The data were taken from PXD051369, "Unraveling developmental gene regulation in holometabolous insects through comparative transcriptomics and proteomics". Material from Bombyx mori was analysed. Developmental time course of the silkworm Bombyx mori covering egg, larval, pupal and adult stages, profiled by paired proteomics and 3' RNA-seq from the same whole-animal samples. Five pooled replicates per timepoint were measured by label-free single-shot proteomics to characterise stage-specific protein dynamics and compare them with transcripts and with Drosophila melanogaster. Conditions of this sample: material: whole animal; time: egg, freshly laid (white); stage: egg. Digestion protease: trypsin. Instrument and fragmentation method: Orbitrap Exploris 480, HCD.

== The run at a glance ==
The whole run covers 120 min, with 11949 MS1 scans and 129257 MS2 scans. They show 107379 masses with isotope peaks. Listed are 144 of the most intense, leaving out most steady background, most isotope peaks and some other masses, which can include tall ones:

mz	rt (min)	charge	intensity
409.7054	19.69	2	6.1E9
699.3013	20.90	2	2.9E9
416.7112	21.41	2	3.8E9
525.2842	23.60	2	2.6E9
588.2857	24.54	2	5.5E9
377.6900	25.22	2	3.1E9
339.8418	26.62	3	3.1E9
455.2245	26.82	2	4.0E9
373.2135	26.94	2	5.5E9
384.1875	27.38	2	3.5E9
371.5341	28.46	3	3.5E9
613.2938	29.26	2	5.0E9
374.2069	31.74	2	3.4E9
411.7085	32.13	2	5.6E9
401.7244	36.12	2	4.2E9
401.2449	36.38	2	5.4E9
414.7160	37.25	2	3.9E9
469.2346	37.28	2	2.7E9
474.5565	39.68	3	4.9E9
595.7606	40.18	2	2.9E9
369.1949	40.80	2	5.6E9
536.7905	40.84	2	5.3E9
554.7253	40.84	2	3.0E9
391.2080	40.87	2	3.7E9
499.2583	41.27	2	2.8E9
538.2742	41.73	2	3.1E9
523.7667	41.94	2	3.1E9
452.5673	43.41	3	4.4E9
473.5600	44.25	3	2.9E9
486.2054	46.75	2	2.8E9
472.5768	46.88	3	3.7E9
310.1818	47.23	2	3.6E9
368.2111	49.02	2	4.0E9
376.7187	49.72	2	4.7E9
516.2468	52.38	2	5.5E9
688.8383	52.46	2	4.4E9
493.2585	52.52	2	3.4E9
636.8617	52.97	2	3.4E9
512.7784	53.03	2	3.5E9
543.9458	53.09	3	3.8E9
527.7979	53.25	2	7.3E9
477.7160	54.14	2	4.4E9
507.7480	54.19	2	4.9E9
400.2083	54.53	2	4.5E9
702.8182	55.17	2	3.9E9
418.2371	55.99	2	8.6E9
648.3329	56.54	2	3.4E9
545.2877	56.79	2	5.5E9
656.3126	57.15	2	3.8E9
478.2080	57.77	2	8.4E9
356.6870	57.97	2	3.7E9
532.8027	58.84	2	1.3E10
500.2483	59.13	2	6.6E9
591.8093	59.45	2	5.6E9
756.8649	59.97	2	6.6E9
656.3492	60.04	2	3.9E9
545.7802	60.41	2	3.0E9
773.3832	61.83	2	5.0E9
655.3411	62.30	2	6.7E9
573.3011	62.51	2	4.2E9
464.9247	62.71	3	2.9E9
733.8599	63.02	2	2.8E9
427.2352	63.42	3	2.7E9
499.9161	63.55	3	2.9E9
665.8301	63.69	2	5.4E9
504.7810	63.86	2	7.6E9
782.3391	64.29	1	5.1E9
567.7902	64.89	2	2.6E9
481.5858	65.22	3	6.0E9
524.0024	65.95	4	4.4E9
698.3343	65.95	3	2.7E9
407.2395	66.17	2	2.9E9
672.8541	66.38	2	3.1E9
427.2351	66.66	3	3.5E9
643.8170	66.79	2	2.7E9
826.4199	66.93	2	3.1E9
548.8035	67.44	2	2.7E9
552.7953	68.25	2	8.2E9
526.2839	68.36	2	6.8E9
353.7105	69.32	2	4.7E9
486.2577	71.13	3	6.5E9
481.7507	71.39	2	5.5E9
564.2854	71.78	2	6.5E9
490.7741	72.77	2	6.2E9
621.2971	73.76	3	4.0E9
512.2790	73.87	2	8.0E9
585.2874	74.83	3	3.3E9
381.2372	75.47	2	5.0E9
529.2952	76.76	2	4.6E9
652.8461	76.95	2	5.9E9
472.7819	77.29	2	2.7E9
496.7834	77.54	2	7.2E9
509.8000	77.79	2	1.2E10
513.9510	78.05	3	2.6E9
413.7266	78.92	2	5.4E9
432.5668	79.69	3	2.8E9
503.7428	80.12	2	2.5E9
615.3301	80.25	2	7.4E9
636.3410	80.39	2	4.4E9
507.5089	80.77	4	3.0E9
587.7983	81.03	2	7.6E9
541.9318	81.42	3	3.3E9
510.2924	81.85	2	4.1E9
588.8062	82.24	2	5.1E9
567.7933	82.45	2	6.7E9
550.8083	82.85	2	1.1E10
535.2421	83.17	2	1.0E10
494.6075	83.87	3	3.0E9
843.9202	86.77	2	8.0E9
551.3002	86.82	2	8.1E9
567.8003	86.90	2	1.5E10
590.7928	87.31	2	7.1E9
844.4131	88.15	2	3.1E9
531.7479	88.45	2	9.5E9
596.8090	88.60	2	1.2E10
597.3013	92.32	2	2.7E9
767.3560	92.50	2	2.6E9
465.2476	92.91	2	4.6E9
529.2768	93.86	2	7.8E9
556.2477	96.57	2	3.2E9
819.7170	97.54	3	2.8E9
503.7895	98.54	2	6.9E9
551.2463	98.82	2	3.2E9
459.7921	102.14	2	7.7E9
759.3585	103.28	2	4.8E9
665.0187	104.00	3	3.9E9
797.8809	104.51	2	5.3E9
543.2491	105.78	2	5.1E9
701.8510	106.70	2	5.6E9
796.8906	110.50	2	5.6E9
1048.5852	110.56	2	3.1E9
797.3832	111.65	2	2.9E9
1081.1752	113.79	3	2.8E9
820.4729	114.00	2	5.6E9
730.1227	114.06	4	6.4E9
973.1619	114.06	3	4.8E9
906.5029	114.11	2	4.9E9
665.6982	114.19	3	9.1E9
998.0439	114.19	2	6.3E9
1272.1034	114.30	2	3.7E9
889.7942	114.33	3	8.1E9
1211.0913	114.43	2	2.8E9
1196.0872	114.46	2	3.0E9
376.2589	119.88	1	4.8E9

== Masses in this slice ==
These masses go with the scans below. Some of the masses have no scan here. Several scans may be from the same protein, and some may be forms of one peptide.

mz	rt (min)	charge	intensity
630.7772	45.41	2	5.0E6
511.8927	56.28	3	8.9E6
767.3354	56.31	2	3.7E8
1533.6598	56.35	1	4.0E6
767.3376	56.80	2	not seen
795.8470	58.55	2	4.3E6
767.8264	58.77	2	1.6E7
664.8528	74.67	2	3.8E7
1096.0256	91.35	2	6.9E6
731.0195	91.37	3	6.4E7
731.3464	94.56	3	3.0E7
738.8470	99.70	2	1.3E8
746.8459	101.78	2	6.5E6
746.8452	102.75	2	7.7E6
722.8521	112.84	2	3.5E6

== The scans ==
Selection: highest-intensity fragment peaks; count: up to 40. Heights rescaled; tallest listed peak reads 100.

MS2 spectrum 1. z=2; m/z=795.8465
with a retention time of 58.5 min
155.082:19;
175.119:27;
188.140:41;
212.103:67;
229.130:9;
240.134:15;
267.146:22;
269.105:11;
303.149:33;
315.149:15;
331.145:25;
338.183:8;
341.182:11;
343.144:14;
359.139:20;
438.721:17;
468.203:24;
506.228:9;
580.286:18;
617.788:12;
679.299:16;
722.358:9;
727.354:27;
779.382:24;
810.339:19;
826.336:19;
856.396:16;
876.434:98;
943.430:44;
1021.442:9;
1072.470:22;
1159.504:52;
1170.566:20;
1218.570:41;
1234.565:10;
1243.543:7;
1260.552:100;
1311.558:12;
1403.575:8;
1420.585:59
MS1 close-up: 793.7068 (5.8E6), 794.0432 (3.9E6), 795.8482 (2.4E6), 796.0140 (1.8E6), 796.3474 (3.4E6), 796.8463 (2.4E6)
Peak identities: y1 +R at 175.119; y2 +Y at 338.183; y5 +GNA at 580.286; y6 +F at 727.354; y7 +E at 856.396; y8 +S at 943.430; y9 +E at 1072.470; y10 +S at 1159.504; y11 +T at 1260.552; y12 +C[Carbamidomethyl] at 1420.585; b2 +[Carbamidomethyl]-IC[Carbamidomethyl] at 331.145; a2 at 303.149
Proposed peptide: [Carbamidomethyl]-IC[Carbamidomethyl]TSESEFGNAYR
Posterior probability: 80%
Protein: Apolipophorin protein (I, G1UIS8), if the peptide is right

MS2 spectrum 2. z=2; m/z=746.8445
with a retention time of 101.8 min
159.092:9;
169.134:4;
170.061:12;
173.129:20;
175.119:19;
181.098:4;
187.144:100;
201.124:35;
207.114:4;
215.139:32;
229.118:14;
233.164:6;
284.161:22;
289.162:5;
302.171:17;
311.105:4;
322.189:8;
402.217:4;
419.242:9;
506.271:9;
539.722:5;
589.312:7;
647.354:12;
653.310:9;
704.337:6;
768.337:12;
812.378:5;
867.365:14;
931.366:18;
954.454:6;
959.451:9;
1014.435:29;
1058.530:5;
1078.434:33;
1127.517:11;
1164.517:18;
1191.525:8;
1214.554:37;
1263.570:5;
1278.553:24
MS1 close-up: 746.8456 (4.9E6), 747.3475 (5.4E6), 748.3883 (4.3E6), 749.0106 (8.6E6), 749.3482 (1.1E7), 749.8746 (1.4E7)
Peak identities: y1 +R at 175.119; y2 +F at 322.189; y3 +P at 419.242; y4 +S at 506.271; y5 +M[Oxidation] at 653.310; y6 +D at 768.337; y7 +M[Dioxidation] at 931.366; y8 +F at 1078.434; y8 2+ at 539.722; y9 +L at 1191.525; y10 +S at 1278.553; b2 +TL at 215.139; b3 +S at 302.171; y3-NH3 at 402.217; y5-CH4SO at 589.312; y6-CH4SO at 704.337; y7-CH4SO at 867.365; y8-CH4SO at 1014.435; y9-CH4SO at 1127.517; y10-CH4SO at 1214.554; b3-H2O at 284.161; a2 at 187.144; internal LS-CO at 173.129; internal LS at 201.124; internal FM[Dioxidation] at 311.105
Proposed peptide: TLSLFM[Dioxidation]DM[Oxidation]SPFR
Posterior probability: 90%
Protein: Apolipophorin protein (I, G1UIS8)

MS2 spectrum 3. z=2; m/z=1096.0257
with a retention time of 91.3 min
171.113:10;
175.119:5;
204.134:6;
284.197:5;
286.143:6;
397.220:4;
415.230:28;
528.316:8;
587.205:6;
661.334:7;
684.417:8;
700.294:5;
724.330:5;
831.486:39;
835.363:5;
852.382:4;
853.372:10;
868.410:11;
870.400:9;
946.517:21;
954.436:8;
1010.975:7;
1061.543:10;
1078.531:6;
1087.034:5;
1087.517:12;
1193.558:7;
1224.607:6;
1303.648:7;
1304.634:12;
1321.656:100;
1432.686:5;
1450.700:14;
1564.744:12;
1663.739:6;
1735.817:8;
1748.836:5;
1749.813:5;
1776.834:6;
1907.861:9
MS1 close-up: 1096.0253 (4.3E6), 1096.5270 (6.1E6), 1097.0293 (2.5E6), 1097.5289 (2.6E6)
Peak identities: y2 +GK at 204.134; y4 +PN at 415.230; y5 +L at 528.316; y6 +R at 684.417; y7 +F at 831.486; y8 +D at 946.517; y9 +D at 1061.543; y10 +Y at 1224.607; y11 +P at 1321.656; y11 2+ at 661.334; y12 +E at 1450.700; y13 +N at 1564.744; y15 +GN at 1735.817; y15 2+ at 868.410; y17 +GD at 1907.861; y17 2+ at 954.436; y18 2+ +L at 1010.975; b2 +GL at 171.113; b3 +L at 284.197; b9 at 870.400; b15 at 1663.739; b16 +L at 1776.834; y4-H2O at 397.220; y11-H2O at 1303.648; y11-NH3 at 1304.634; y12-H2O at 1432.686; b8-NH3 at 724.330; b9-H2O at 852.382; b9-NH3 at 853.372; a16 at 1748.836; precursor-H2O 2+ at 1087.034; precursor-NH3 2+ at 1087.517; internal LGD at 286.143
Proposed peptide: GLLGDGNNEPYDDFRLPNGK
Posterior probability: 99%
Protein: Apolipophorin protein (I, G1UIS8)

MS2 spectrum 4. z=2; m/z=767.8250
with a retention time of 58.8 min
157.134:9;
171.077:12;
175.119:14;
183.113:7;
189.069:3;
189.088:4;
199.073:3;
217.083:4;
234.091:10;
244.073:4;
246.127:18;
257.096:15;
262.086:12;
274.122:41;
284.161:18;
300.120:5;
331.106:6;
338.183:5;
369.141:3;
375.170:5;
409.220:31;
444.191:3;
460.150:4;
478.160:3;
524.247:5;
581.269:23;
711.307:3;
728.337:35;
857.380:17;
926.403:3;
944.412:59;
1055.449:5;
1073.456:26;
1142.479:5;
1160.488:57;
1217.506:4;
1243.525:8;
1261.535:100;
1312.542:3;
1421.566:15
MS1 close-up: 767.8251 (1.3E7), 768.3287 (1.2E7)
Peak identities: y1 +R at 175.119; y2 +Y at 338.183; y3 +A at 409.220; y4 +N[Deamidated] at 524.247; y5 +G at 581.269; y6 +F at 728.337; y7 +E at 857.380; y8 +S at 944.412; y9 +E at 1073.456; y10 +S at 1160.488; y11 +T at 1261.535; y12 +C[Carbamidomethyl] at 1421.566; b2 +IC[Carbamidomethyl] at 274.122; b3 +T at 375.170; y6-NH3 at 711.307; y8-H2O at 926.403; y9-H2O at 1055.449; y10-H2O at 1142.479; y11-H2O at 1243.525; b4-H2O at 444.191; a2 at 246.127; internal TS-H2O at 171.077; internal TS at 189.088; internal SE-H2O at 199.073; internal SE at 217.083; internal C[Carbamidomethyl]T-CO at 234.091; internal C[Carbamidomethyl]T-H2O at 244.073; internal C[Carbamidomethyl]T at 262.086; internal C[Carbamidomethyl]TSE at 478.160
Proposed peptide: IC[Carbamidomethyl]TSESEFGN[Deamidated]AYR
Posterior probability: 99%
Protein: Apolipophorin protein (I, G1UIS8)

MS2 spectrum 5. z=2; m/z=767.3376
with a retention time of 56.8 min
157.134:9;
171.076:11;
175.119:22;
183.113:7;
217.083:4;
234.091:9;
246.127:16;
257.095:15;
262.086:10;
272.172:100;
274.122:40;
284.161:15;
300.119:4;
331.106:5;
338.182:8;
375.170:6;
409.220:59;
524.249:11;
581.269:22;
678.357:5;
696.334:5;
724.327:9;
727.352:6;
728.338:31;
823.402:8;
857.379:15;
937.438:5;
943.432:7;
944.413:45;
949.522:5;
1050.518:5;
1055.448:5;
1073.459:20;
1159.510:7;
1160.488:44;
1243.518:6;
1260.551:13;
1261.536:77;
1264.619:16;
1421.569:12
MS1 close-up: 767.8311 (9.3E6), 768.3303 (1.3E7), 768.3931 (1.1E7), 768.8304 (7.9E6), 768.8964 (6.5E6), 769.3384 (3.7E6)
Relative to scan 4, this peptide measures about 0.97 Da lighter. Recurring here: scan 4's b2, b3, y1, y2 and y3. Moved by the same mass: scan 4's y6 to 727.352, y8 to 943.432, y10 to 1159.510, y11 to 1260.551.
Peak identities: y1 +R at 175.119; y2 +Y at 338.182; y3 +A at 409.220; y6 +FGN at 727.352; y8 +SE at 943.432; y10 +SE at 1159.510; y11 +T at 1260.551; b2 +IC[Carbamidomethyl] at 274.122; b3 +T at 375.170; y9-NH3 at 1055.448; y11-NH3 at 1243.518; a2 at 246.127
Proposed peptide: IC[Carbamidomethyl]TSESEFGNAYR
Posterior probability: 99%
Protein: Apolipophorin protein (I, G1UIS8)

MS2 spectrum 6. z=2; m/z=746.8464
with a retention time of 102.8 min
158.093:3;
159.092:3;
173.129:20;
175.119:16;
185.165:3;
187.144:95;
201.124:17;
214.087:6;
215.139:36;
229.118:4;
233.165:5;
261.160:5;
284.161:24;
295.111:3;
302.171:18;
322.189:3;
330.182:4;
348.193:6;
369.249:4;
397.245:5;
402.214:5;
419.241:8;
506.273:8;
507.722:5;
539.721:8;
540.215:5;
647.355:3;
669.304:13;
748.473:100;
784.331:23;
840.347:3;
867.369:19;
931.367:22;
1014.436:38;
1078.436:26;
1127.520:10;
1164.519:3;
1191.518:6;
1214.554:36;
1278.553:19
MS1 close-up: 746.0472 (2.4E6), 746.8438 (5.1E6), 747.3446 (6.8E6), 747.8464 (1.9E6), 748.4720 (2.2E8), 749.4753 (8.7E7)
The same precursor as scan 2. A modification may sit on another residue here, which would move the fragments between the two sites. Recurring here: that scan's y2, y3, y4, y7, y8, y8 2+, y9 and y10.
Peak identities: y1 +R at 175.119; y2 +F at 322.189; y3 +P at 419.241; y4 +S at 506.273; y5 +M[Dioxidation] at 669.304; y6 +D at 784.331; y7 +M[Oxidation] at 931.367; y8 +F at 1078.436; y8 2+ at 539.721; y9 +L at 1191.518; y10 +S at 1278.553; b2 +TL at 215.139; b3 +S at 302.171; y1-NH3 at 158.093; y3-NH3 at 402.214; y7-CH4SO at 867.369; y8-CH4SO at 1014.436; y8-CH4SO 2+ at 507.722; y9-CH4SO at 1127.520; y10-CH4SO at 1214.554; b3-H2O at 284.161; b4-H2O at 397.245; a2 at 187.144; internal LS-CO at 173.129; internal LS at 201.124; internal LF-CO at 233.165; internal LF at 261.160; internal FM[Oxidation] at 295.111; internal SLF-H2O at 330.182; internal SLF at 348.193
Proposed peptide: TLSLFM[Oxidation]DM[Dioxidation]SPFR
Posterior probability: 90%
Protein: Apolipophorin protein (I, G1UIS8)

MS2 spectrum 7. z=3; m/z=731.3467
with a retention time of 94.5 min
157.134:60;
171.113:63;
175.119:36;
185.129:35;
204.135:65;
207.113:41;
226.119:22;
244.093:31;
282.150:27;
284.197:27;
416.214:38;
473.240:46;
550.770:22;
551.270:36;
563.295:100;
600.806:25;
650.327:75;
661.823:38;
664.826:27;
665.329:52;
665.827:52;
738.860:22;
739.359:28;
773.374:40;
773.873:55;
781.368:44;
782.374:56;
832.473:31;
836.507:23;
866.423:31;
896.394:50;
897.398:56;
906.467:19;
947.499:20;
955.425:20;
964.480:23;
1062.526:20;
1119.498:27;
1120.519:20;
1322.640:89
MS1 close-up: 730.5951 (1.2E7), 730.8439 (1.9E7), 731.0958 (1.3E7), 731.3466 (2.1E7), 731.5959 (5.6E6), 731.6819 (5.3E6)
Relative to scan 3, this peptide measures about 0.98 Da heavier. Recurring here: scan 3's b2, b3 and y2. Shifted by that mass: that scan's y4 to 416.214, y7 to 832.473, y8 to 947.499, y9 to 1062.526, y11 to 1322.640.
Peak identities: y2 +GK at 204.135; y4 +PN[Deamidated] at 416.214; y7 +FRL at 832.473; y8 +D at 947.499; y9 +D at 1062.526; y11 +PY at 1322.640; y11 2+ at 661.823; b2 +GL at 171.113; b3 +L at 284.197
Proposed peptide: GLLGDGNNEPYDDFRLPN[Deamidated]GK
Posterior probability: 90%
Protein: Apolipophorin protein (I, G1UIS8)

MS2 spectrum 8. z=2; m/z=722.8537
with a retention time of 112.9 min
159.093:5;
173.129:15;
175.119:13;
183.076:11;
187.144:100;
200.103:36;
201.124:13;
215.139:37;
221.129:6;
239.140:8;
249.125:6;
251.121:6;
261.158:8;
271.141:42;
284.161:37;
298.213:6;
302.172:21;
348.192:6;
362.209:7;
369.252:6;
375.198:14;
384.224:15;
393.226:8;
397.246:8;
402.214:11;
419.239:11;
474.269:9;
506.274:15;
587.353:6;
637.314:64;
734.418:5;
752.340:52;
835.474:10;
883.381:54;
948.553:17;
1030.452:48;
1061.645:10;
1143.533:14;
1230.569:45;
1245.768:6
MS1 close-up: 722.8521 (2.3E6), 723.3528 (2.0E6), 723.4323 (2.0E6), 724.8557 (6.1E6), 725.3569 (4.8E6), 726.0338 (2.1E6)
Relative to scan 2, the neutral mass is about 47.98 Da lighter. The peaks in common include that scan's b2, b3, y1, y3 and y4. Moved by the same mass: scan 2's y7 to 883.381, y8 to 1030.452, y9 to 1143.533, y10 to 1230.569.
Peak identities: y1 +R at 175.119; y3 +PF at 419.239; y4 +S at 506.274; y5 +M at 637.314; y6 +D at 752.340; y7 +M at 883.381; y8 +F at 1030.452; y9 +L at 1143.533; y10 +S at 1230.569; b2 +TL at 215.139; b3 +S at 302.172; y3-NH3 at 402.214; b3-H2O at 284.161; b4-H2O at 397.246; a2 at 187.144; internal LS-CO at 173.129; internal LS at 201.124; internal LF at 261.158; internal SLF at 348.192
Proposed peptide: TLSLFMDMSPFR
Posterior probability: 99%
Protein: Apolipophorin protein (I, G1UIS8)

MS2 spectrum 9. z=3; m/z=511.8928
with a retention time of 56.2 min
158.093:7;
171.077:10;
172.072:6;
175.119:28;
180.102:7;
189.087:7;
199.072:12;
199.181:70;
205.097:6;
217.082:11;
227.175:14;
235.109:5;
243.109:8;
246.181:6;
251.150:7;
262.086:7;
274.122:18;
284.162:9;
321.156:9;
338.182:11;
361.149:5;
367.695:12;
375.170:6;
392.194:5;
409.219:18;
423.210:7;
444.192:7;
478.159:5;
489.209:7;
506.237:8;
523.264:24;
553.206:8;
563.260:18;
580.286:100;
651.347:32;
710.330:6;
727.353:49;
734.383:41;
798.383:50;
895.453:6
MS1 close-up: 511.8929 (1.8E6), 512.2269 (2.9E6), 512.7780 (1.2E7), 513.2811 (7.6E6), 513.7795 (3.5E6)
The same neutral mass as scan 5, in a different charge state. Recurring here: scan 5's b2, b3, y1, y2, y3 and y6.
Peak identities: y1 +R at 175.119; y2 +Y at 338.182; y3 +A at 409.219; y4 +N at 523.264; y5 +G at 580.286; y6 +F at 727.353; b2 +IC[Carbamidomethyl] at 274.122; b3 +T at 375.170; y1-NH3 at 158.093; y2-NH3 at 321.156; y3-NH3 at 392.194; y4-NH3 at 506.237; y5-NH3 at 563.260; y6-NH3 at 710.330; b4-H2O at 444.192; internal TS-H2O at 171.077; internal GN at 172.072; internal TS at 189.087; internal SE-H2O at 199.072; internal FG at 205.097; internal SE at 217.082; internal AY at 235.109; internal GNA at 243.109; internal C[Carbamidomethyl]T at 262.086; internal C[Carbamidomethyl]TSE at 478.159
Proposed peptide: IC[Carbamidomethyl]TSESEFGNAYR
Posterior probability: 99%
Protein: Apolipophorin protein (I, G1UIS8)

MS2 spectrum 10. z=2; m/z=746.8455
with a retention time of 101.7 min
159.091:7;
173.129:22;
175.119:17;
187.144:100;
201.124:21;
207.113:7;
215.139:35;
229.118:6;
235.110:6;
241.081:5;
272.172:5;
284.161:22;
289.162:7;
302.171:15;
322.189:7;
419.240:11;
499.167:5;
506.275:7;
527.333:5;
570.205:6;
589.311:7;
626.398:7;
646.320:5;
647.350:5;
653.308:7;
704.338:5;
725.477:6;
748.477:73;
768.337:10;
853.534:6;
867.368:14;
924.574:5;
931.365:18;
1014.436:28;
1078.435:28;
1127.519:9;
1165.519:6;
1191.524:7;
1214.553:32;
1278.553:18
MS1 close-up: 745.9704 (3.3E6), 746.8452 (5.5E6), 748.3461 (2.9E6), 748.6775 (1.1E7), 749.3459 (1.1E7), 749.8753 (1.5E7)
Same precursor as scan 6. A modification may sit on another residue here, which would move the fragments between the two sites. Shared peaks include that scan's y1, y2, y3, y4, y7, y8, y9 and y10.
Peak identities: y1 +R at 175.119; y2 +F at 322.189; y3 +P at 419.240; y4 +S at 506.275; y5 +M[Oxidation] at 653.308; y6 +D at 768.337; y7 +M[Dioxidation] at 931.365; y8 +F at 1078.435; y9 +L at 1191.524; y10 +S at 1278.553; b2 +TL at 215.139; b3 +S at 302.171; y5-CH4SO at 589.311; y6-CH4SO at 704.338; y7-CH4SO at 867.368; y8-CH4SO at 1014.436; y9-CH4SO at 1127.519; y10-CH4SO at 1214.553; b3-H2O at 284.161; a2 at 187.144; internal LS-CO at 173.129; internal LS at 201.124
Proposed peptide: TLSLFM[Dioxidation]DM[Oxidation]SPFR
Posterior probability: 90%
Protein: Apolipophorin protein (I, G1UIS8)

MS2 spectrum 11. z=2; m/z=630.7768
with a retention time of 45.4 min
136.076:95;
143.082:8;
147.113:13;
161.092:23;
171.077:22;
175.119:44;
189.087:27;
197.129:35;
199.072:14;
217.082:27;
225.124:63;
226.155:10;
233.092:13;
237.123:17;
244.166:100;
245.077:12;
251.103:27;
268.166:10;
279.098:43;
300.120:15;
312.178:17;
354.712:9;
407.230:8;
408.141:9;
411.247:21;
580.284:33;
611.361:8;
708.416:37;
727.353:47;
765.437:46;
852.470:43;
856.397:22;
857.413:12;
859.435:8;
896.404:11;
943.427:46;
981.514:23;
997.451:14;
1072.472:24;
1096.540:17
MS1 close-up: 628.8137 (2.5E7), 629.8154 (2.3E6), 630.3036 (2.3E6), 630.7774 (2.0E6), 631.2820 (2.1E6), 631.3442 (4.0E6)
Against scan 9, the neutral mass is about 273.12 Da lighter. Shared peaks include scan 9's y1, y5 and y6.
Peak identities: y1 +R at 175.119; y5 at 580.284; y6 +F at 727.353; y7 +E at 856.397; y8 +S at 943.427; y9 +E at 1072.472; b2 +TS at 189.087; b2-H2O at 171.077; b3-H2O at 300.120; a2 at 161.092; Y immonium at 136.076
Proposed peptide: TSESEFGNAYR
Posterior probability: 99%
Protein: Apolipophorin protein (I, G1UIS8)

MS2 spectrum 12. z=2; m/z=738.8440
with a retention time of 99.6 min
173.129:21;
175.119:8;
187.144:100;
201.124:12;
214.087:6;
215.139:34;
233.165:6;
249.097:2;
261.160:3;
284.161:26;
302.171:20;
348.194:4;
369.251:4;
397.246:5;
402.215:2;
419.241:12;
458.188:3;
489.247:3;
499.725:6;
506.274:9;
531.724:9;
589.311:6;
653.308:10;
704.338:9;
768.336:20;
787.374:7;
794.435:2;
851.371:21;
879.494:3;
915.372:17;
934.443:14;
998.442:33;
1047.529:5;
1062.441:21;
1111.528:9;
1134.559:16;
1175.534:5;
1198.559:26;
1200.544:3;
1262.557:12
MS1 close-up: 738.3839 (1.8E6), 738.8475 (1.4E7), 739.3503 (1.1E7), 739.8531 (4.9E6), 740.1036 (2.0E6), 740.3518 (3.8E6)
Relative to scan 2, the neutral mass is about 16.00 Da lighter. The peaks in common include that scan's b2, b3, y1, y3, y4, y5 and y6. Moved by the same mass, divided by the ion's charge: that scan's y7 to 915.372, y8 to 1062.441, y8 2+ to 531.724, y9 to 1175.534, y10 to 1262.557.
Peak identities: y1 +R at 175.119; y3 +PF at 419.241; y4 +S at 506.274; y5 +M[Oxidation] at 653.308; y6 +D at 768.336; y7 +M[Oxidation] at 915.372; y7 2+ at 458.188; y8 +F at 1062.441; y8 2+ at 531.724; y9 +L at 1175.534; y10 +S at 1262.557; b2 +TL at 215.139; b3 +S at 302.171; y3-NH3 at 402.215; y4-NH3 at 489.247; y5-CH4SO at 589.311; y6-CH4SO at 704.338; y7-CH4SO at 851.371; y8-CH4SO at 998.442; y8-CH4SO 2+ at 499.725; y9-CH4SO at 1111.528; y10-CH4SO at 1198.559; b3-H2O at 284.161; b4-H2O at 397.246; a2 at 187.144; internal LS-CO at 173.129; internal LS at 201.124; internal LF-CO at 233.165; internal LF at 261.160; internal SLF at 348.194
Proposed peptide: TLSLFM[Oxidation]DM[Oxidation]SPFR
Posterior probability: 99%
Protein: Apolipophorin protein (I, G1UIS8)

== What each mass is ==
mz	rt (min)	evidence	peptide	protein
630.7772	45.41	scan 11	TSESEFGNAYR	I
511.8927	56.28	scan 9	IC[Carbamidomethyl]TSESEFGNAYR	I
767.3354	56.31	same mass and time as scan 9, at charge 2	IC[Carbamidomethyl]TSESEFGNAYR	I
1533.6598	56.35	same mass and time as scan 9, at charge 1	IC[Carbamidomethyl]TSESEFGNAYR	I
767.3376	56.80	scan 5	IC[Carbamidomethyl]TSESEFGNAYR	I
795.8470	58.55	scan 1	[Carbamidomethyl]-IC[Carbamidomethyl]TSESEFGNAYR (uncertain)	I, if the peptide is right
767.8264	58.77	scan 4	IC[Carbamidomethyl]TSESEFGN[Deamidated]AYR	I
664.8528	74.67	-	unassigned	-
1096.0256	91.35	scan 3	GLLGDGNNEPYDDFRLPNGK	I
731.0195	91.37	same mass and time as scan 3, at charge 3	GLLGDGNNEPYDDFRLPNGK	I
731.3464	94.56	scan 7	GLLGDGNNEPYDDFRLPN[Deamidated]GK	I
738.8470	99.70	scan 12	TLSLFM[Oxidation]DM[Oxidation]SPFR	I
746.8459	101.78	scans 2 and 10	TLSLFM[Dioxidation]DM[Oxidation]SPFR	I
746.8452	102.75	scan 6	TLSLFM[Oxidation]DM[Dioxidation]SPFR	I
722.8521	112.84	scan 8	TLSLFMDMSPFR	I

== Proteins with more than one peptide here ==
- Scans 2, 3, 4, 5, 6, 7, 8, 9, 10, 11 and 12: 4 peptides of Apolipophorin protein (I, G1UIS8). These scans cover residues 2872-2904 and 2943-2954 of its 3317 residues. Scan 1 may belong here too.